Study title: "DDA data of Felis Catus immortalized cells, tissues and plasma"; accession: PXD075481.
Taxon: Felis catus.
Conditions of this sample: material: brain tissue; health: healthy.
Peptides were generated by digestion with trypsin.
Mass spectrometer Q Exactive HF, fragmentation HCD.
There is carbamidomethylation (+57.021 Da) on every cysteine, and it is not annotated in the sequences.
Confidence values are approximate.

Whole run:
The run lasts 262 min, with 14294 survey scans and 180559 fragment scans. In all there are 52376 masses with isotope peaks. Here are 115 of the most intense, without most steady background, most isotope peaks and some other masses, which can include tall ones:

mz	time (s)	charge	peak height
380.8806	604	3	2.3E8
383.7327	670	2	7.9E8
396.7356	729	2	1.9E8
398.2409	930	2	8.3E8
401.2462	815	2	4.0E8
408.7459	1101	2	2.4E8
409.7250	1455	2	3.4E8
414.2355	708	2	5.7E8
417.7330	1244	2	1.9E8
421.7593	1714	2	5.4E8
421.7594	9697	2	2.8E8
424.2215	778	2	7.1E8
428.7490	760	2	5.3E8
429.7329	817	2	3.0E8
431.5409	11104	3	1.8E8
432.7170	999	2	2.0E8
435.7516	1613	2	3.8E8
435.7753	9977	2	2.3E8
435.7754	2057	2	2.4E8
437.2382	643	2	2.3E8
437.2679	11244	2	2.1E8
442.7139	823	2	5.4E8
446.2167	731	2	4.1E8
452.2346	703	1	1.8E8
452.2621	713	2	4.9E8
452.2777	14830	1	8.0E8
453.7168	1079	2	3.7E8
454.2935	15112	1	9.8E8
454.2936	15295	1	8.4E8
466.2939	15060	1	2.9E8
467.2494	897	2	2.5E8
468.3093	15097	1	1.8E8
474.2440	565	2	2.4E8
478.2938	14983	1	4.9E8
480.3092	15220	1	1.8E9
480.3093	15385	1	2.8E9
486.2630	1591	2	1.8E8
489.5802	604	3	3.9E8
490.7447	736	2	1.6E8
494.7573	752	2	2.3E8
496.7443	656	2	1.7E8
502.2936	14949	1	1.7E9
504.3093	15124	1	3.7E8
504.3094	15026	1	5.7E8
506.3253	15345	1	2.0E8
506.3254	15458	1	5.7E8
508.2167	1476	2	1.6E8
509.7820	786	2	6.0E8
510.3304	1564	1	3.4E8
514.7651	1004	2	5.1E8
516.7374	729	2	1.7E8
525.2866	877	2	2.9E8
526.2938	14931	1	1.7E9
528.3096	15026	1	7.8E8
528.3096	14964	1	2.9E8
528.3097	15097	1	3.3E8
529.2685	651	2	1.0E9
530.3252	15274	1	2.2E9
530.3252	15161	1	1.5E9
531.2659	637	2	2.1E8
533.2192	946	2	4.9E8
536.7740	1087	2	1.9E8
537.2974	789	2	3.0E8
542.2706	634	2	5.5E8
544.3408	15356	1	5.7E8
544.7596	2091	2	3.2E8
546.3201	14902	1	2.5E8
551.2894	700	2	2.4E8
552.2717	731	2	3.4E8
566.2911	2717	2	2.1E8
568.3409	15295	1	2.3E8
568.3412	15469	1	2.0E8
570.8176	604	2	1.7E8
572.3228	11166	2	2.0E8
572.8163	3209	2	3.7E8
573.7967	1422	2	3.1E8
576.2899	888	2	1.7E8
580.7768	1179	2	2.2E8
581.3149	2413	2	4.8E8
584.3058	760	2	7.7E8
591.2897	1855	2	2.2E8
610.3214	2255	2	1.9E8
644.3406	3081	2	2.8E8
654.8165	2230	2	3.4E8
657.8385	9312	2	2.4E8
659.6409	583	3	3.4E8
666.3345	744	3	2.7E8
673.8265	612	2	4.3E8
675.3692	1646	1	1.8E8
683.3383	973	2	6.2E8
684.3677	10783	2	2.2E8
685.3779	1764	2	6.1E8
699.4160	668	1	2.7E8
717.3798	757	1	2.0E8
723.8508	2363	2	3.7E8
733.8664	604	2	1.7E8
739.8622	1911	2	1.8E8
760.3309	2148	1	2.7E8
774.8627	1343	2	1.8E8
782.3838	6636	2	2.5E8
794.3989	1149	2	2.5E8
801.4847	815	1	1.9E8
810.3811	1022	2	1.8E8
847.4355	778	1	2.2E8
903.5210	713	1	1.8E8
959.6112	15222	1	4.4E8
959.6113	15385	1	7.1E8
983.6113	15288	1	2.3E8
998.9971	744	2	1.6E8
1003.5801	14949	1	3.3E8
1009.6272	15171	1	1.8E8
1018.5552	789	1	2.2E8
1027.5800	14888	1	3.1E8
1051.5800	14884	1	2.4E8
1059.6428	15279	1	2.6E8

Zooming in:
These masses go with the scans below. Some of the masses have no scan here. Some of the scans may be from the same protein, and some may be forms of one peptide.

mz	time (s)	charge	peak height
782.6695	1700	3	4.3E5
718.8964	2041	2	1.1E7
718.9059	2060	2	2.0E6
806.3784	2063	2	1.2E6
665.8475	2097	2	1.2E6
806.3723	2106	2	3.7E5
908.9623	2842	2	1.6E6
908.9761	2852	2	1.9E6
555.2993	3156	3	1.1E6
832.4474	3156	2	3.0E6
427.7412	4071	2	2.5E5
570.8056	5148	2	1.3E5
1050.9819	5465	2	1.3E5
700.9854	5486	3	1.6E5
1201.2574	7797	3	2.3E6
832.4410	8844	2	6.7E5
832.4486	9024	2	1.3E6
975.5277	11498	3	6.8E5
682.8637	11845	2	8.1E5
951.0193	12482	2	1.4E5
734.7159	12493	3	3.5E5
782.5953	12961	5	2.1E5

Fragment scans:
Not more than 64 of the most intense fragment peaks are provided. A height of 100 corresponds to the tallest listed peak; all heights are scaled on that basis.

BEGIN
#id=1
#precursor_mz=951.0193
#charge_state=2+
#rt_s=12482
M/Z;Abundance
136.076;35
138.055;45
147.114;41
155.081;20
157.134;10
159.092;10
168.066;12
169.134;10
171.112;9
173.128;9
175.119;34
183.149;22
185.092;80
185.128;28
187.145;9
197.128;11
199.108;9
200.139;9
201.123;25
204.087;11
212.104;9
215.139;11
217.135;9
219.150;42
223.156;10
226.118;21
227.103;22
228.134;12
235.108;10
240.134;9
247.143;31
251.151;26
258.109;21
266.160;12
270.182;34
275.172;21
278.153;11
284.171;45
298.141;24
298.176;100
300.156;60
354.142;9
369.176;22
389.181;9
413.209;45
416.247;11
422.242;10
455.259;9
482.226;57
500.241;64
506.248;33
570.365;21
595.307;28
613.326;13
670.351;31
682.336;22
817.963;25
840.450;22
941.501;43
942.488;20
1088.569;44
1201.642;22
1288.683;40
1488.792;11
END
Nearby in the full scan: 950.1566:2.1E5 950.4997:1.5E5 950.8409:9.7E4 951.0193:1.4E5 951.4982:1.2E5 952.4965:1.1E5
Fragment matches:
y1 +K	147.11
y2 +H	284.17
y6	670.35
y8 +GL	840.45
y9 +T	941.50
y10 +F	1088.57
y11 +L	1201.64
b2 +(ac)-AA	185.09
b3 +L	298.18
b4 +D	413.21
b5 +S	500.24
b6 +L	613.33
b13	1288.68
b15 +LS	1488.79
y2-H2O	266.16
b5-H2O	482.23
b6-H2O	595.31
b7-H2O	682.34
a3	270.18
p-NH3(2+)	942.49
int AL-CO	157.13
int GL	171.11
int SL-CO	173.13
int AL	185.13
int SL	201.12
int GLG	228.13
int ALD	300.16
int SEH	354.14
Putative peptide: (ac)-AALDSLSLFTGLGLSEHK
Certainty: strong, 85%
Also possible: something else [very weak, 15%]

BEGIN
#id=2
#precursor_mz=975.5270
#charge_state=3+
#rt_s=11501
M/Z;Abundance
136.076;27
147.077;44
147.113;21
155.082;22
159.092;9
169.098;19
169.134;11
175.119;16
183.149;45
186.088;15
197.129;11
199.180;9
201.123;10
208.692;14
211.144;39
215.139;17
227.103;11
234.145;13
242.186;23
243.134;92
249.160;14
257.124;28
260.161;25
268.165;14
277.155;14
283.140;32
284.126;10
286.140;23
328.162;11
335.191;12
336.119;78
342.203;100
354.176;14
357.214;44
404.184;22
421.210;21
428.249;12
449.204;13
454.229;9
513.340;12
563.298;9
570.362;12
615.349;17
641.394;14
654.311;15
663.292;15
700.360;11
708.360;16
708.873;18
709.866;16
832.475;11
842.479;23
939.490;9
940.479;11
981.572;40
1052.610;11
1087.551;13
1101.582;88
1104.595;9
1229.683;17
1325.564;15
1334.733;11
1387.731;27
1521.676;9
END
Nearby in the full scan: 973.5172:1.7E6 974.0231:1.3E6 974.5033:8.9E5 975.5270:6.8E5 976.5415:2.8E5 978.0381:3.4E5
Fragment matches:
y1 +K	147.11
y5	513.34
y6 +G	570.36
y7 +A	641.39
y11	981.57
y12 +A	1052.61
y15 +PGQ	1334.73
b2 +GP	155.08
b14-H2O	1229.68
Putative peptide: GPPPSGIATLVSGIAGGGTPGQAPGSVAGPGLVK
Certainty: weak, 60%
Also possible: something else [weak, 40%]

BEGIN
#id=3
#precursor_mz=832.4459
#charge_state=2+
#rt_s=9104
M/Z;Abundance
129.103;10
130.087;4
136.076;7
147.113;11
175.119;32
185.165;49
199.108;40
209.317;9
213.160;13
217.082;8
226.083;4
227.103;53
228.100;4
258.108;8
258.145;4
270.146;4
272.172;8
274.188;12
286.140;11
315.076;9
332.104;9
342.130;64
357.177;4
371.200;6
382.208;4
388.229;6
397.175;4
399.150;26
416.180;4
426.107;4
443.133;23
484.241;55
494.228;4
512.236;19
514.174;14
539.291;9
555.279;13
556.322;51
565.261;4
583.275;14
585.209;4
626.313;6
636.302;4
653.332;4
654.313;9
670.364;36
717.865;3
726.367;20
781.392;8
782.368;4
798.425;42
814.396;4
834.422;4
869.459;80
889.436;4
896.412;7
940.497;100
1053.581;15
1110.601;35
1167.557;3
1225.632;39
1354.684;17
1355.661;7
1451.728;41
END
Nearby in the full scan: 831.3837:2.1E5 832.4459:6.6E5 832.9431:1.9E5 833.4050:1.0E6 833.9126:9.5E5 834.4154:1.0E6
Fragment matches:
y1 +R	175.12
y2 +V	274.19
y3 +N	388.23
y5 +PA	556.32
y6 +N	670.36
y7 +Q	798.43
y8 +A	869.46
y9 +A	940.50
y10 +L	1053.58
y11 +G	1110.60
y12 +D	1225.63
y13 +E	1354.68
y14 +P	1451.73
y14(2+)	726.37
b2 +VI	213.16
y5-NH3	539.29
y6-NH3	653.33
y7-NH3	781.39
a2	185.17
int PE-CO	199.11
int PE	227.10
int DGL	286.14
int PED	342.13
int DGLA	357.18
int PANV	382.21
int PEDG	399.15
int PEDGL	512.24
int PEDGLA	583.28
Putative peptide: VIPEDGLAAQNPANVR
Certainty: very strong, 99%
Also possible: none close

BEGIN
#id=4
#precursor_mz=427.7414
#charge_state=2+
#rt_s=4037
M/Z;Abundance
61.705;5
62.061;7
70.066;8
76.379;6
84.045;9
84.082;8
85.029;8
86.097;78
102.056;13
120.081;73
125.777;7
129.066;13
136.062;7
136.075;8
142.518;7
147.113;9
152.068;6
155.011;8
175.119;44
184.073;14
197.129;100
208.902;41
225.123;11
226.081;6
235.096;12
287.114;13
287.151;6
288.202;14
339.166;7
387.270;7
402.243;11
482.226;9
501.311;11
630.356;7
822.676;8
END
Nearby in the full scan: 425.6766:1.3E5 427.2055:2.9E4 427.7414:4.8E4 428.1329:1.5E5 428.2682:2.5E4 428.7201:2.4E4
Fragment matches:
y1 +R	175.12
y2 +L	288.20
y3 +V	387.27
y4 +N	501.31
y5 +E	630.36
b2 +(pyro)-QI	225.12
a1	84.05
a2	197.13
Imm-L/I	86.10
Imm-E	102.06
Putative peptide: (pyro)-QIENVLR
Certainty: strong, 95%
Also possible: (pyro)-QLENVLR [very weak, 5%]
The sequence fits with Ile and with Leu.

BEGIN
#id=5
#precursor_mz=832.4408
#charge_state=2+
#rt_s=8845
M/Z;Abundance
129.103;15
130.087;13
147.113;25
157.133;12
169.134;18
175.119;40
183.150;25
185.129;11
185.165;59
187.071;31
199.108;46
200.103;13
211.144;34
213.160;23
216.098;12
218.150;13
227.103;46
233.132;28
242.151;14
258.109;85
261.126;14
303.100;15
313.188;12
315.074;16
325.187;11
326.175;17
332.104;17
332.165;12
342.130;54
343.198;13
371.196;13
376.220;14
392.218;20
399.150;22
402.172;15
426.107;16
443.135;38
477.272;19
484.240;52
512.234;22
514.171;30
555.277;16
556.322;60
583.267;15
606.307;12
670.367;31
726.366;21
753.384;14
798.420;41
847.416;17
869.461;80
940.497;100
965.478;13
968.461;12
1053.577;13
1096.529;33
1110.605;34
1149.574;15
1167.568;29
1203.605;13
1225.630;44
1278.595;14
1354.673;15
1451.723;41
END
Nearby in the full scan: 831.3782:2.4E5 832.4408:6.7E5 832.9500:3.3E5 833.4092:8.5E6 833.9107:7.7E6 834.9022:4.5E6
Same precursor as scan 3, but 4 min earlier. Recurring here: that scan's y8, y9, y10, y11, y12, y13, y14 and y14(2+).
Fragment matches:
y1 +R	175.12
y5	556.32
y6 +N	670.37
y7 +Q	798.42
y8 +A	869.46
y9 +A	940.50
y10 +L	1053.58
y11 +G	1110.61
y12 +D	1225.63
y13 +E	1354.67
y14 +P	1451.72
y14(2+)	726.37
b2 +VI	213.16
a2	185.17
int GLA	242.15
int GLAA	313.19
int PED	342.13
int PEDG	399.15
int PEDGL	512.23
Putative peptide: VIPEDGLAAQNPANVR
Certainty: very strong, 99%
Also possible: none close
Likely also present: ADALQAGASQFETSAAK, charge 2, m/z 833.41; its peaks: y1 147.11, b2 187.07, y2 218.15, b3 258.11, y4 376.22, y6 606.31, y7 753.38, y11 1096.53, y12 1167.57

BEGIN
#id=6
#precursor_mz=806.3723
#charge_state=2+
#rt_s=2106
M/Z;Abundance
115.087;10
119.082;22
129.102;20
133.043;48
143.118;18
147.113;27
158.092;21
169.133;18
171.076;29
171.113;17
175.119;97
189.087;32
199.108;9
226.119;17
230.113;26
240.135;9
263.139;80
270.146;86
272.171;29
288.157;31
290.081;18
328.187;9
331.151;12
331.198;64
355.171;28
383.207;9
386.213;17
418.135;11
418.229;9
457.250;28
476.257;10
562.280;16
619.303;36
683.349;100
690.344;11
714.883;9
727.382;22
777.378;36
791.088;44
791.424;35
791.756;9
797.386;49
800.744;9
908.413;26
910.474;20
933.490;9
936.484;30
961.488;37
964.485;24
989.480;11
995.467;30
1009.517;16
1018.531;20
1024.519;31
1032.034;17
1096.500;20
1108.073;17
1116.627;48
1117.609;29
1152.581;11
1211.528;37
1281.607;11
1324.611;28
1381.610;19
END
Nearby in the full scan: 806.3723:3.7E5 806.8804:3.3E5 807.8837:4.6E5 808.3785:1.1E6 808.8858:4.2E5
Fragment matches:
y1 +K	147.11
y3 +PS	331.20
y4 +S	418.23
y6 +SG	562.28
y7 +G	619.30
y8 +A	690.34
y9 +S	777.38
y10 +M	908.41
y12 +TS	1096.50
y13 +D	1211.53
y14 +L	1324.61
b2 +TS	189.09
b3 +V	288.16
y1-H2O	129.10
b2-H2O	171.08
b3-H2O	270.15
p-H2O(2+)	797.39
int VLD	328.19
Putative peptide: TSVLDTSMSAGSGSPSK
Certainty: very strong, 99%
Also possible: none close

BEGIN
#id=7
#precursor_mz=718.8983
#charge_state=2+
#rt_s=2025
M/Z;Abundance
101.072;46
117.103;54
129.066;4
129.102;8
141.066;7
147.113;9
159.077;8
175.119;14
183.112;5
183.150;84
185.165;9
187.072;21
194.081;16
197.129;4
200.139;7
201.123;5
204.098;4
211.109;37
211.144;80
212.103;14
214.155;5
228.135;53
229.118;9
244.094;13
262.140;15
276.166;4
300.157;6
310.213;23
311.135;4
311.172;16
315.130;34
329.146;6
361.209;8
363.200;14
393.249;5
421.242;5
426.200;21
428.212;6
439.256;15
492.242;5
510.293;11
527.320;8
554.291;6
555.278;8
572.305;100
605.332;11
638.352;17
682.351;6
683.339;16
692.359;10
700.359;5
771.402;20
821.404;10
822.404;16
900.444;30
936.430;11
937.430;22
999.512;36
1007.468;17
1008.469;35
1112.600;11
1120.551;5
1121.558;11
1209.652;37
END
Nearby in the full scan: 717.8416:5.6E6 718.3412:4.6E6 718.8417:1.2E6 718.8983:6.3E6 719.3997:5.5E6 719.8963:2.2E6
Fragment matches:
y1 +K	147.11
y2 +D	262.14
y3 +V	361.21
y5 +PN	572.31
y6 +Q	700.36
y7 +A	771.40
y8 +E	900.44
y9 +V	999.51
y10 +L	1112.60
y11 +P	1209.65
y11(2+)	605.33
b2 +VQ	228.14
y1-H2O	129.10
y5-H2O	554.29
y5-NH3	555.28
y6-H2O	682.35
y6-NH3	683.34
b2-NH3	211.11
b4-NH3	421.24
a2	200.14
int VEA	300.16
int PLV	310.21
int EAQ-H2O	311.14
int PNV	311.17
int EAQ	329.15
int EAQP	426.20
int PLVE	439.26
int PLVEA	510.29
int PLVEAQ	638.35
Imm-Q	101.07
Putative peptide: VQPLVEAQPNVDK
Certainty: very strong, 99%
Also possible: none close
Likely also present: ADQLADESLESTR, charge 2, m/z 717.84; its peaks: y1 175.12, b2 187.07, y2 276.17, b3 315.13, y3 363.20, b4 428.21, y4 492.24, y6 692.36, y7 821.40, y8 936.43, y9 1007.47, y10 1120.55

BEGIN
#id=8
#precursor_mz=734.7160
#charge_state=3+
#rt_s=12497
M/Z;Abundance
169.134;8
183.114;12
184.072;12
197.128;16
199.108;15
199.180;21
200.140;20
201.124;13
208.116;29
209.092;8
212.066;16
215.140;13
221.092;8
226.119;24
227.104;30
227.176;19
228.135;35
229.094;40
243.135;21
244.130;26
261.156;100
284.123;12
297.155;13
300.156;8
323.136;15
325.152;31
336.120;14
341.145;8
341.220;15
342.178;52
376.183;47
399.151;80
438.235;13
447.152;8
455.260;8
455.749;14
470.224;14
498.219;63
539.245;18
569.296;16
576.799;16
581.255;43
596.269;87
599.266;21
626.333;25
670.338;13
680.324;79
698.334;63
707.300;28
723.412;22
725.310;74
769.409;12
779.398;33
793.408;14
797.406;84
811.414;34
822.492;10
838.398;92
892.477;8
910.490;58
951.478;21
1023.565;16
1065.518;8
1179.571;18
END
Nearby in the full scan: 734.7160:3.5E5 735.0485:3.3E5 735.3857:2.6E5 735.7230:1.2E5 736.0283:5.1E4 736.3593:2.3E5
Fragment matches:
y2 +NK	261.16
y3 +D	376.18
y4 +Y	539.25
y5 +G	596.27
y6 +E	725.31
y7 +L	838.40
y8 +L	951.48
y9 +N	1065.52
y10 +N	1179.57
b2 +VP	197.13
b5 +EGD	498.22
b7 +VT	698.33
b8 +V	797.41
b9 +I	910.49
b10 +L	1023.57
y2-NH3	244.13
y6-H2O	707.30
b7-H2O	680.32
b8-H2O	779.40
b9-H2O	892.48
a2	169.13
a5	470.22
a7	670.34
a8	769.41
int VT-H2O	183.11
int PE-CO	199.11
int IL-CO	199.18
int LN-CO	200.14
int VT	201.12
int PE-H2O	209.09
int LE-CO	215.14
int GY	221.09
int PE	227.10
int IL	227.18
int LN	228.14
int NN	229.09
int LE	243.14
int PEG	284.12
int LEG	300.16
int GYD	336.12
int ILN	341.22
int LNN	342.18
int PEGD	399.15
int ILNN	455.26
int PEGDVT	599.27
Putative peptide: VPEGDVTVILNNLLEGYDNK
Certainty: strong, 95%
Also possible: none close

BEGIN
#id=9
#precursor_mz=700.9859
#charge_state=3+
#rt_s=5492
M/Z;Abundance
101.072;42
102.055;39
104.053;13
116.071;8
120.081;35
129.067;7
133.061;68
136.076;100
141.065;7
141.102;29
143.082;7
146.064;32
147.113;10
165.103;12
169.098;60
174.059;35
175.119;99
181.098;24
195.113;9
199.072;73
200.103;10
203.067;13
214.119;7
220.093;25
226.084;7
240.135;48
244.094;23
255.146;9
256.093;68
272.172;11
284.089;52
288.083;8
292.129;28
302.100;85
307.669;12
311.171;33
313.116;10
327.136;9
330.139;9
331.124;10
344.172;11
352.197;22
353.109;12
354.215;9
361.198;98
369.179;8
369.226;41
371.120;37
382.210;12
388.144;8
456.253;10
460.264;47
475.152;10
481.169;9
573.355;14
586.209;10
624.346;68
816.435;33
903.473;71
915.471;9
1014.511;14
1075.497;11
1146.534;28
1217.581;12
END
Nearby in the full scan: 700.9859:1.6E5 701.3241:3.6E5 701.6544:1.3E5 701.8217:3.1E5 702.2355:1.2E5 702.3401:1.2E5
Fragment matches:
y1 +R	175.12
y2 +P	272.17
y3 +P	369.23
y4 +S	456.25
y6 +PA	624.35
y8 +YQ	915.47
y9 +C	1075.50
y10 +A	1146.53
y11 +A	1217.58
b1 +(ac)-M	174.06
b4 +EGD	475.15
y2-NH3	255.15
y3-NH3	352.20
a1	146.06
int AAA	214.12
int PAA	240.14
int EGD-H2O	284.09
int EGD	302.10
int PAAA	311.17
int GDVP	369.18
int PAAAA	382.21
Imm-Q	101.07
Imm-E	102.06
Imm-M	104.05
Imm-Y	136.08
Putative peptide: (ac)-MEGDVPAAAAACYQPASPPR
Certainty: very strong, 99%
Also possible: none close

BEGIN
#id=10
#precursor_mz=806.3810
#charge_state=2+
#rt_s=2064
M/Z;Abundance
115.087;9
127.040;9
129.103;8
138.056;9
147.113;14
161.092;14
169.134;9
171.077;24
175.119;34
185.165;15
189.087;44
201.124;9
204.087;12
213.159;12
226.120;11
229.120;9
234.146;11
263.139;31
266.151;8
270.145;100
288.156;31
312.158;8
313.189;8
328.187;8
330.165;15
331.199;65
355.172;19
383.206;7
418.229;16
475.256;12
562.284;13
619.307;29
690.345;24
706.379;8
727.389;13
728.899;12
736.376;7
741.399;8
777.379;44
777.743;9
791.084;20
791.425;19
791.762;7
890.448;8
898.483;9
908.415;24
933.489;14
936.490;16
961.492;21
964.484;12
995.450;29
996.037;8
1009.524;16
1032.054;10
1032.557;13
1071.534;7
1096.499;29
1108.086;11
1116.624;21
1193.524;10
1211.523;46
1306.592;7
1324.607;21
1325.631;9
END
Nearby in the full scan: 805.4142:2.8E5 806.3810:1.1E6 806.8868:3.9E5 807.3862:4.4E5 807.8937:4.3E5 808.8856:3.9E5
The same precursor as scan 6. Recurring here: that scan's y6, y7, y8, y9, y10, y12, y13 and y14.
Fragment matches:
y1 +K	147.11
y2 +S	234.15
y3 +P	331.20
y4 +S	418.23
y5 +G	475.26
y6 +S	562.28
y7 +G	619.31
y8 +A	690.35
y9 +S	777.38
y10 +M	908.42
y11 +S	995.45
y12 +T	1096.50
y13 +D	1211.52
y14 +L	1324.61
b2 +TS	189.09
b3 +V	288.16
y1-H2O	129.10
y3-H2O	313.19
y13-H2O	1193.52
y14-H2O	1306.59
b2-H2O	171.08
b3-H2O	270.15
a2	161.09
int VL-CO	185.17
int LD-CO	201.12
int VL	213.16
int LD	229.12
int LDT-H2O	312.16
int VLD	328.19
int LDT	330.17
Putative peptide: TSVLDTSMSAGSGSPSK
Certainty: very strong, 99%
Also possible: none close

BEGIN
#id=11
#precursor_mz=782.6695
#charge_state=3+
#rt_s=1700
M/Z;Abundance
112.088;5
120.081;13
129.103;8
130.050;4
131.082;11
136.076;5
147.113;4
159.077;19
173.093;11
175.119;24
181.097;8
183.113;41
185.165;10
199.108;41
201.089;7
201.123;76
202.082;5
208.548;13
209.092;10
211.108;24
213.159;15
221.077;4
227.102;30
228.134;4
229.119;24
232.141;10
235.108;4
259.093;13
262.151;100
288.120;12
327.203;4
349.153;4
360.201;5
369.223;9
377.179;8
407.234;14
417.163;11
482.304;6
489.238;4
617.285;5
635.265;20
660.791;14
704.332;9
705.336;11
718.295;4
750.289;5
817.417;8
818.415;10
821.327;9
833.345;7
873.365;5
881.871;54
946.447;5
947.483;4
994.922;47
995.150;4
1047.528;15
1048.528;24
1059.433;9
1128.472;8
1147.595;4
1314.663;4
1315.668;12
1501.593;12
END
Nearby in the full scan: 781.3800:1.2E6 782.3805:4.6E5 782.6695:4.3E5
Fragment matches:
y1 +R	175.12
y2 +S	262.15
y3 +D	377.18
y5 +EE	635.27
y6 +D	750.29
y7 +A	821.33
y11(2+)	660.79
y12(2+) +D	718.30
y14(2+) +TE	833.35
y15(2+) +P	881.87
y17(2+) +PE	994.92
y18(2+) +E	1059.43
b2 +EV	229.12
y15-NH3(2+)	873.37
b2-H2O	211.11
a2	201.12
int EA-CO	173.09
int PT-H2O	181.10
int PT	199.11
int EA	201.09
int EP-H2O	209.09
int EP	227.10
int EE	259.09
Imm-R-NH3	112.09
Putative peptide: EVEPEPTEDRDVEADEEDSR
Certainty: very strong, 99%
Also possible: none close

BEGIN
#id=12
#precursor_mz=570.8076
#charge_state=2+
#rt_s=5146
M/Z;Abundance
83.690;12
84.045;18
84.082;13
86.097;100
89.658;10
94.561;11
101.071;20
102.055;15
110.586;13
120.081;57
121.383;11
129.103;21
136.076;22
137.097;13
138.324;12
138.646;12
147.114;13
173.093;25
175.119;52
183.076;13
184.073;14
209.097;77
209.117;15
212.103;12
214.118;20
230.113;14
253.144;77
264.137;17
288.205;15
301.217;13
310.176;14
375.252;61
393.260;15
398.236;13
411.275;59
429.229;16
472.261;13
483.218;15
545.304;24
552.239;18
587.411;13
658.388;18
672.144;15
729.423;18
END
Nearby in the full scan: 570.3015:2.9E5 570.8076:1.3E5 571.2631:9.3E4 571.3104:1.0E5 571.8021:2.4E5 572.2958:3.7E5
Fragment matches:
y1 +R	175.12
y2 +I	288.21
y4 +QE	545.30
y5 +L	658.39
y6 +A	729.42
b2 +(pyro)-QA	183.08
b5 +TQA	483.22
a1	84.05
Imm-L/I	86.10
Imm-Q	101.07
Imm-E	102.06
Putative peptide: (pyro)-QATQALQEIR
Certainty: very strong, 99%
Also possible: none close

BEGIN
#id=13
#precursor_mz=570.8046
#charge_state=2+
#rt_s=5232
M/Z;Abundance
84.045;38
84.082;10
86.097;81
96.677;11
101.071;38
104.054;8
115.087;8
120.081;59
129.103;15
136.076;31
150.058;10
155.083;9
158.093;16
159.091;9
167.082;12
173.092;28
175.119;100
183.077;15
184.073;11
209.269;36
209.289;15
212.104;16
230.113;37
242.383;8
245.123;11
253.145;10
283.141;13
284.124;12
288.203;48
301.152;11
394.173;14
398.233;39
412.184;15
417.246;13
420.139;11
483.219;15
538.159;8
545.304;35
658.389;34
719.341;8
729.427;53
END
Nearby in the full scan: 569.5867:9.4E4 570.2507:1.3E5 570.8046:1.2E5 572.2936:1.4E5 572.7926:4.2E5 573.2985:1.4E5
The same precursor as scan 12. Shared peaks include scan 12's b2, b5, y1, y2, y4, y5 and y6.
Fragment matches:
y1 +R	175.12
y2 +I	288.20
y3 +E	417.25
y4 +Q	545.30
y5 +L	658.39
y6 +A	729.43
b2 +(pyro)-QA	183.08
b3 +T	284.12
b4 +Q	412.18
b5 +A	483.22
y1-NH3	158.09
b4-H2O	394.17
a1	84.05
a2	155.08
int AT	173.09
int TQ-H2O	212.10
int TQ	230.11
int ATQ-H2O	283.14
int ATQ	301.15
Imm-L/I	86.10
Imm-Q	101.07
Putative peptide: (pyro)-QATQALQEIR
Certainty: very strong, 99%
Also possible: none close

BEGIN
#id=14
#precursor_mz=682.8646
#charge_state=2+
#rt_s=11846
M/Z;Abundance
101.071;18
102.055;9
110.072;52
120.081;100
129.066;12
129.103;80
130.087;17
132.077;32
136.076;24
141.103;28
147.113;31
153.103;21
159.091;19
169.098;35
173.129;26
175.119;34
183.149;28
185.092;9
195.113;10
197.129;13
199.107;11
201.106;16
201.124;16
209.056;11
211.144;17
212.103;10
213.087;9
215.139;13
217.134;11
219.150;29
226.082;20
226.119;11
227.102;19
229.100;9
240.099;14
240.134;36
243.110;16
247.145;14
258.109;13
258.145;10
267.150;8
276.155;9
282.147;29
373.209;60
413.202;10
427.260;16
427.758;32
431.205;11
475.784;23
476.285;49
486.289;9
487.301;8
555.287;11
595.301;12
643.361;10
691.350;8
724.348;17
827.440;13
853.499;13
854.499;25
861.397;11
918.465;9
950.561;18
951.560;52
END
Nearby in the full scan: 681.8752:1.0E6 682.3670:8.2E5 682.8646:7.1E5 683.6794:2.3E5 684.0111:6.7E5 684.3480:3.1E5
Fragment matches:
y1 +K	147.11
y8	918.47
b2 +FV	247.15
y1-H2O	129.10
y1-NH3	130.09
y2-NH3	201.12
y6-NH3	643.36
a2	219.15
Imm-E	102.06
Imm-F	120.08
Putative peptide: FVTVEELLDTAK
Certainty: weak, 55%
Also possible: AGEIWKGMSKEK at M+1 [very weak, 5%]; something else [weak, 40%]
The evidence is split between these peptides.

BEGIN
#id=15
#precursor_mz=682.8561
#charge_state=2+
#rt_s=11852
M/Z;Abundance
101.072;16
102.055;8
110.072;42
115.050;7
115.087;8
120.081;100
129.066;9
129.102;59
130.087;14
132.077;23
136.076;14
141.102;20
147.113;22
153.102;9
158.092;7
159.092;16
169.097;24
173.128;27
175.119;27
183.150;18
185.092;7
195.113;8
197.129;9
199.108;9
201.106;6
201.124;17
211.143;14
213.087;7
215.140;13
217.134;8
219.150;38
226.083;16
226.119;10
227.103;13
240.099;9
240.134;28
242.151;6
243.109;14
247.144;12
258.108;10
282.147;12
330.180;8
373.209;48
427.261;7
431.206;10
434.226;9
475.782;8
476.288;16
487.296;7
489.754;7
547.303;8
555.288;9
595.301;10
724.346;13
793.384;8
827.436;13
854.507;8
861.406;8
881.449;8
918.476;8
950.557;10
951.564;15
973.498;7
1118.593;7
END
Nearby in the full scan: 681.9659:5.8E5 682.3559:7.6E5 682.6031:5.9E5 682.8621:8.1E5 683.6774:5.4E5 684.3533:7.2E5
Fragment matches:
y1 +K	147.11
y4 +DTA	434.23
y5 +L	547.30
y8 +EEL	918.48
y10 +TV	1118.59
b2 +FV	247.14
y1-H2O	129.10
y1-NH3	130.09
y2-NH3	201.12
b3-H2O	330.18
a2	219.15
Imm-E	102.06
Imm-F	120.08
Putative peptide: FVTVEELLDTAK
Certainty: strong, 90%
Also possible: none close

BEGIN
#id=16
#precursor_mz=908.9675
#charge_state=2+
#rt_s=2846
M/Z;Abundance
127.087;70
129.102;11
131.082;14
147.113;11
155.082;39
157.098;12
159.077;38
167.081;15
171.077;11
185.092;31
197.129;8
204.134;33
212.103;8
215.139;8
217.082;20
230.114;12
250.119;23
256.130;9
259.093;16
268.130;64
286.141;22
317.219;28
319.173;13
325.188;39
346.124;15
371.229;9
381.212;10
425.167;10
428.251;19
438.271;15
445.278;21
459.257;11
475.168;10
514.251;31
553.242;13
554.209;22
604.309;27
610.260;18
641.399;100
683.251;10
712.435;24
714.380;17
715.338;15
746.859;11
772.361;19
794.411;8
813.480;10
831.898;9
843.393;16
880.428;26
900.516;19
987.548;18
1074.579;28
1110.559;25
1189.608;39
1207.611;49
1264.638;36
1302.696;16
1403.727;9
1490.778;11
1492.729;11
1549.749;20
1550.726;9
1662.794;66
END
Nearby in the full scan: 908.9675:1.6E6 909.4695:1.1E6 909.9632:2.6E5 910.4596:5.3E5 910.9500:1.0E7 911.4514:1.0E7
Fragment matches:
y1 +K	147.11
y2 +G	204.13
y3 +L	317.22
y4 +Q	445.28
y6 +PV	641.40
y7 +A	712.44
y8 +T	813.48
y9 +S	900.52
y10 +S	987.55
y11 +S	1074.58
y12 +D	1189.61
y13 +L	1302.70
y14 +T	1403.73
y15 +S	1490.78
y16(2+) +P	794.41
b2 +SA	159.08
b3 +A	230.11
y1-H2O	129.10
y4-NH3	428.25
b3-H2O	212.10
a2	131.08
int APS	256.13
int PST-H2O	268.13
int PST	286.14
int PVQ	325.19
int PVQL	438.27
int PSTLD	514.25
Putative peptide: SAAPSTLDSSSTAPVQLGK
Certainty: very strong, 99%
Also possible: none close

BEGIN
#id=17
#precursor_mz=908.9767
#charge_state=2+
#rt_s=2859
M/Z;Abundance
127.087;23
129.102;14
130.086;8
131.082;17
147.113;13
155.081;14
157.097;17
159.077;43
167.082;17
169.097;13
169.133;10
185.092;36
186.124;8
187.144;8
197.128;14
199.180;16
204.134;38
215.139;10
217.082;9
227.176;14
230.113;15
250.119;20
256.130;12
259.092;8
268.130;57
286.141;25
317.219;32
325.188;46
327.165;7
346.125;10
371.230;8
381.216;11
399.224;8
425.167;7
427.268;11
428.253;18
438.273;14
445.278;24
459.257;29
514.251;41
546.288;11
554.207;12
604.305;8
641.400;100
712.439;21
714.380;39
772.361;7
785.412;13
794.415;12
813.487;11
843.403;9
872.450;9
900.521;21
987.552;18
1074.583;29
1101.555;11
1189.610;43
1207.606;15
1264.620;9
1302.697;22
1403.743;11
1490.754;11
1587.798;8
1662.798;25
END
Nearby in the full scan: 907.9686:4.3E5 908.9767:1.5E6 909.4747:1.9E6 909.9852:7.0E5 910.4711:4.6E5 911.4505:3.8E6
The same precursor as scan 16 and at about the same time. The peaks in common include scan 16's y8, y9, y10, y11, y12, y13, y14 and y16(2+).
Fragment matches:
y1 +K	147.11
y2 +G	204.13
y3 +L	317.22
y4 +Q	445.28
y6 +PV	641.40
y7 +A	712.44
y8 +T	813.49
y9 +S	900.52
y10 +S	987.55
y11 +S	1074.58
y12 +D	1189.61
y13 +L	1302.70
y14 +T	1403.74
y16(2+) +PS	794.42
b2 +SA	159.08
b3 +A	230.11
b4 +P	327.17
y1-H2O	129.10
y1-NH3	130.09
y2-H2O	186.12
y4-H2O	427.27
y4-NH3	428.25
y16-H2O(2+)	785.41
a2	131.08
int PS-CO	157.10
int PS-H2O	167.08
int AP	169.10
int PV-CO	169.13
int PS	185.09
int TL-CO	187.14
int PV	197.13
int TL	215.14
int APS	256.13
int PST-H2O	268.13
int PST	286.14
int PVQ	325.19
int PSTL	399.22
int PVQL	438.27
int PSTLD	514.25
Putative peptide: SAAPSTLDSSSTAPVQLGK
Certainty: very strong, 99%
Also possible: none close

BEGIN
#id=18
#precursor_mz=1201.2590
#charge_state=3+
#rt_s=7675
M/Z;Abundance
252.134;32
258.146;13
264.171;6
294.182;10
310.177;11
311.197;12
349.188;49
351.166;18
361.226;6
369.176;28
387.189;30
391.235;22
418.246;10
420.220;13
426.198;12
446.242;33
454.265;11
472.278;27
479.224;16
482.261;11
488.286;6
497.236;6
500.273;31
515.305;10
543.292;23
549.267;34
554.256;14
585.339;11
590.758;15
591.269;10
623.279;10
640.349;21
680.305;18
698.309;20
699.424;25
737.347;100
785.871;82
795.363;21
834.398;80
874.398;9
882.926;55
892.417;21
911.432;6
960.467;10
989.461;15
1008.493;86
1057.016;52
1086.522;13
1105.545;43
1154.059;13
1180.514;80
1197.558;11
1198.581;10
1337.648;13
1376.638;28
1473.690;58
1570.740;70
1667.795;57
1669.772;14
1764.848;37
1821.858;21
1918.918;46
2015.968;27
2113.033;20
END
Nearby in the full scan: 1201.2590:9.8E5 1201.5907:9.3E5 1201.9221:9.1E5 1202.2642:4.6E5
Fragment matches: no ion series assigned
Putative peptide: no reliable match

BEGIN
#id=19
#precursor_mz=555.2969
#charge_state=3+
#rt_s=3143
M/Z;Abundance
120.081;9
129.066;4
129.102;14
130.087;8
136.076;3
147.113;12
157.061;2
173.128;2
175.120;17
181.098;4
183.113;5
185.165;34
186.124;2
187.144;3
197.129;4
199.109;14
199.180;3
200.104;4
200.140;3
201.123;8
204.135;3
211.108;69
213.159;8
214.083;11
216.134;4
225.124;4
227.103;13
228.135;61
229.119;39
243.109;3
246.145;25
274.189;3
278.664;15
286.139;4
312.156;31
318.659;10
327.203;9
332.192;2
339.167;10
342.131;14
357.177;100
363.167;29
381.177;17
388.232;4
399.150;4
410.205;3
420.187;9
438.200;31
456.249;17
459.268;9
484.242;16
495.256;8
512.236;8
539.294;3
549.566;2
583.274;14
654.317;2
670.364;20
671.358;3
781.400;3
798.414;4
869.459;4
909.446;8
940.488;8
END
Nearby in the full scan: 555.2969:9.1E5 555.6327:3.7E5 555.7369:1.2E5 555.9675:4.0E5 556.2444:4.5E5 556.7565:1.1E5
The same neutral mass as scan 5, at another charge, but 95 min earlier. The peaks in common include that scan's b2, y1, y6, y7, y8 and y9.
Fragment matches:
y1 +R	175.12
y2 +V	274.19
y3 +N	388.23
y4 +A	459.27
y5(2+) +P	278.66
y6 +N	670.36
y7 +Q	798.41
y8 +A	869.46
y9 +A	940.49
b2 +VI	213.16
y5-NH3	539.29
y7-NH3	781.40
a2	185.17
Putative peptide: VIPEDGLAAQNPANVR
Certainty: very strong, 99%
Also possible: none close

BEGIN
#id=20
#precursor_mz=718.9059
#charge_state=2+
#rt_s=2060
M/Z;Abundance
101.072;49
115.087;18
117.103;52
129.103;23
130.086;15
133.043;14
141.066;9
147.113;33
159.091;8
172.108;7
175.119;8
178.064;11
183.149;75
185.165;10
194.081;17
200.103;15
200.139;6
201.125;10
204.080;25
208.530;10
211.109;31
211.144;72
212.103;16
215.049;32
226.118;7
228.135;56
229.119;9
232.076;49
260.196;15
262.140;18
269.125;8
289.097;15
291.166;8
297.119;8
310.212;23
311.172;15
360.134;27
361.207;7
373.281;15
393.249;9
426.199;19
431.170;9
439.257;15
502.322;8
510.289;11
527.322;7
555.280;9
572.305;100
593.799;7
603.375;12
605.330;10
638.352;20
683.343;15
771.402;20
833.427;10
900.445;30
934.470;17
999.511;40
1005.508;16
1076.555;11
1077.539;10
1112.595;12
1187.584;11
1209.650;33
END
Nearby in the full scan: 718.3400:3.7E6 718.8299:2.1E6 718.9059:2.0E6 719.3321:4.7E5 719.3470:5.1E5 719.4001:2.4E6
The same precursor as scan 7. The peaks in common include scan 7's y3, y5, y7, y8, y9, y10, y11 and y11(2+).
Fragment matches:
y1 +K	147.11
y2 +D	262.14
y3 +V	361.21
y5 +PN	572.31
y7 +AQ	771.40
y8 +E	900.45
y9 +V	999.51
y10 +L	1112.60
y11 +P	1209.65
y11(2+)	605.33
b2 +VQ	228.14
y1-H2O	129.10
y1-NH3	130.09
y5-NH3	555.28
y6-NH3	683.34
b2-NH3	211.11
a2	200.14
int PLV	310.21
int PNV	311.17
int EAQP	426.20
int PLVE	439.26
int PLVEAQ	638.35
Imm-Q	101.07
Putative peptide: VQPLVEAQPNVDK
Certainty: strong, 90%
Also possible: none close
Likely also present: ACQAATDDTELLK, charge 2, m/z 718.34; its peaks: b2 232.08, y2 260.20, b3 360.13, y3 373.28, b4 431.17, y4 502.32, y5 603.38, y7 833.43, y8 934.47, y9 1005.51, y10 1076.56

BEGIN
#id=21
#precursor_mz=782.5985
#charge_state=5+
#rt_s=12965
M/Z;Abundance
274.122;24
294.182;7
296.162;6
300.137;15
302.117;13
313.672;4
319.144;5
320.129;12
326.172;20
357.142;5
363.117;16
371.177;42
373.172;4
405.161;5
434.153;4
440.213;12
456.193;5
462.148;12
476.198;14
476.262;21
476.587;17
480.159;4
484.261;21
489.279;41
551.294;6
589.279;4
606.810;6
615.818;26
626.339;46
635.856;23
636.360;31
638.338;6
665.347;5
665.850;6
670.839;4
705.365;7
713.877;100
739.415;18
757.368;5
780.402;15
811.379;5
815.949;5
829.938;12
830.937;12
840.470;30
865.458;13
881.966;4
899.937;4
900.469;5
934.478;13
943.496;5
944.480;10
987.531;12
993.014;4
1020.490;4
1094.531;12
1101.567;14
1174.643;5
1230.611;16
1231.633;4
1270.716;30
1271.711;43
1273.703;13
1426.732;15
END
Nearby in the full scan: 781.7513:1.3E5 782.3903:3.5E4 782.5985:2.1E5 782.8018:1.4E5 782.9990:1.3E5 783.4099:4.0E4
Fragment matches:
y5	489.28
y6 +H	626.34
y6(2+)	313.67
y7 +I	739.42
y8 +T	840.47
y9 +F	987.53
y10 +N	1101.57
y10(2+)	551.29
y11 +E	1230.61
y11(2+)	615.82
y12(2+) +V	665.35
y13 +P	1426.73
y13(2+)	713.88
y13(3+)	476.26
b3 +SMT	320.13
b4 +C	480.16
y11-H2O(2+)	606.81
y13-NH3(2+)	705.37
b3-H2O	302.12
b4-H2O	462.15
int PPT	296.16
int PVE	326.17
int PVEN	440.21
int TCPP	456.19
y12(2+) 13C	665.85
Putative peptide: SMTCPPTGLTEDILTHIGNVASSVPVENFTIHGGLSR at M+1
Certainty: weak, 55%
Also possible: SMTCPPTGLTEDILTHIGN(deam)VASSVPVENFTIHGGLSR [very weak, 35%]
Deamidation and a 13C precursor both add about 1 Da.

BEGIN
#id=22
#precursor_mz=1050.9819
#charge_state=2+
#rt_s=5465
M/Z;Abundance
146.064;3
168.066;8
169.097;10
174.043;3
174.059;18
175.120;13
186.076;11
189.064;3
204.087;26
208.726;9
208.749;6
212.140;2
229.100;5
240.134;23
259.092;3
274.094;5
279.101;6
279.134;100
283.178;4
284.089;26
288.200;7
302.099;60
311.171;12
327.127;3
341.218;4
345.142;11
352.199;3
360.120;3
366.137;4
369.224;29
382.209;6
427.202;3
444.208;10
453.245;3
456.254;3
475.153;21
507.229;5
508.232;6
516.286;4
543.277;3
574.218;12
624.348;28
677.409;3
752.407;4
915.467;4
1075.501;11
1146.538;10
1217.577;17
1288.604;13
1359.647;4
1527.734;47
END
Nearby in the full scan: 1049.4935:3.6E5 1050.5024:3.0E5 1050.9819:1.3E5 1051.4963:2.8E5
The same neutral mass as scan 9, at another charge and at about the same time. Shared peaks include scan 9's y1, y3, y4, y6, y8, y9, y10 and y11.
Fragment matches:
y1 +R	175.12
y3 +PP	369.22
y4 +S	456.25
y6 +PA	624.35
y7 +Q	752.41
y8 +Y	915.47
y9 +C	1075.50
y10 +A	1146.54
y11 +A	1217.58
y12 +A	1288.60
y13 +A	1359.65
y15 +PA	1527.73
b1 +(ac)-M	174.06
b3 +EG	360.12
b4 +D	475.15
b5 +V	574.22
y3-NH3	352.20
a1	146.06
int PAA	240.13
int EGD-H2O	284.09
int EGD	302.10
int PAAA	311.17
int PAAAA	382.21
int PAAAAA	453.25
Putative peptide: (ac)-MEGDVPAAAAACYQPASPPR
Certainty: very strong, 99%
Also possible: none close

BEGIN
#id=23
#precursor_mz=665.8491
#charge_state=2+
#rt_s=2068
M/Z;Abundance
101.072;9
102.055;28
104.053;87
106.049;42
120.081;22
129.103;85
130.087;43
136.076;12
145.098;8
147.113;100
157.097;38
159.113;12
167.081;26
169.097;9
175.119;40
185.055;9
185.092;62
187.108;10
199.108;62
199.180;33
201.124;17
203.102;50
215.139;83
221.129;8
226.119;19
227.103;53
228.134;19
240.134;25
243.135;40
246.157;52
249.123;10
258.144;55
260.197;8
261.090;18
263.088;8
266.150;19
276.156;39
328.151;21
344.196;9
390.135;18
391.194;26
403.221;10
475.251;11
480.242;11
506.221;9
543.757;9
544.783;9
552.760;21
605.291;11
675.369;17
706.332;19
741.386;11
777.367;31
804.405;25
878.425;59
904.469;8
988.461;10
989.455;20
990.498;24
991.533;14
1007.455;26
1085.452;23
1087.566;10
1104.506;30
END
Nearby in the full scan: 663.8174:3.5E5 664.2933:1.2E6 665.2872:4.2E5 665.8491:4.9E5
Fragment matches:
y1 +R	175.12
y3 +SE	391.19
y4 +D	506.22
y5 +V	605.29
y6 +T	706.33
y7 +A	777.37
y8 +T	878.43
y9 +E	1007.46
y10 +P	1104.51
y10(2+)	552.76
y9-H2O	989.46
y10-H2O(2+)	543.76
a2	199.18
Imm-E	102.06
Putative peptide: LLPETATVDSER
Certainty: very strong, 99%
Also possible: none close

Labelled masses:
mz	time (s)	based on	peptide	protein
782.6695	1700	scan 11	EVEPEPTEDRDVEADEEDSR	EIF2S2
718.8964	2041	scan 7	VQPLVEAQPNVDK	OGDH
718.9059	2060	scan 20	VQPLVEAQPNVDK	OGDH
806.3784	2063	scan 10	TSVLDTSMSAGSGSPSK	LIMCH1
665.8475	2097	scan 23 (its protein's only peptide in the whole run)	LLPETATVDSER	C17orf75 (rests on one peptide)
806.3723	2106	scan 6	TSVLDTSMSAGSGSPSK	LIMCH1
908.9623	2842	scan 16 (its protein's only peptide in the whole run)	SAAPSTLDSSSTAPVQLGK	SRPRB (rests on one peptide)
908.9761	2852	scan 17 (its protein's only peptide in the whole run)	SAAPSTLDSSSTAPVQLGK	SRPRB (rests on one peptide)
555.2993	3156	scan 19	VIPEDGLAAQNPANVR	OGDH
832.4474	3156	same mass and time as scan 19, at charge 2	VIPEDGLAAQNPANVR	OGDH
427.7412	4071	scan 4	(pyro)-QIENVLR	EIF2S2
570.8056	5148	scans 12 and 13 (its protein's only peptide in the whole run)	(pyro)-QATQALQEIR	PLEKHO2 (rests on one peptide)
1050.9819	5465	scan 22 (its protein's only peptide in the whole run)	(ac)-MEGDVPAAAAACYQPASPPR	NTAQ1 (rests on one peptide)
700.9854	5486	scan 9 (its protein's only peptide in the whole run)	(ac)-MEGDVPAAAAACYQPASPPR	NTAQ1 (rests on one peptide)
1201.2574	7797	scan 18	unlabelled	-
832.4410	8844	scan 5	VIPEDGLAAQNPANVR	OGDH
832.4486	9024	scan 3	VIPEDGLAAQNPANVR	OGDH
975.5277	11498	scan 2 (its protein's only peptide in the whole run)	GPPPSGIATLVSGIAGGGTPGQAPGSVAGPGLVK (uncertain)	DCTN1, if the peptide is right (rests on one peptide)
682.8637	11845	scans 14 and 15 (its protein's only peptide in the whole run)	FVTVEELLDTAK	TCP11L1 (rests on one peptide)
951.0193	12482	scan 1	(ac)-AALDSLSLFTGLGLSEHK	QARS1
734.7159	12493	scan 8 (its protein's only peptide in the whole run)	VPEGDVTVILNNLLEGYDNK	GABRG2 (rests on one peptide)
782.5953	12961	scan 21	SMTCPPTGLTEDILTHIGNVASSVPVENFTIHGGLSR at M+1 (uncertain)	OGDH

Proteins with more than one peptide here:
- Scans 3, 5, 7, 19, 20 and 21: 3 peptides of 2-oxoglutarate dehydrogenase complex component E1 (OGDH, A0ABI7XWC9). These scans cover residues 287-299, 793-829 and 1076-1091 of its 1215 residues.
- Scans 4 and 11: 2 peptides of Eukaryotic translation initiation factor 2 subunit 2 (EIF2S2, A0ABI8A9Q1). These scans cover residues 124-143 and 347-353 of its 414 residues.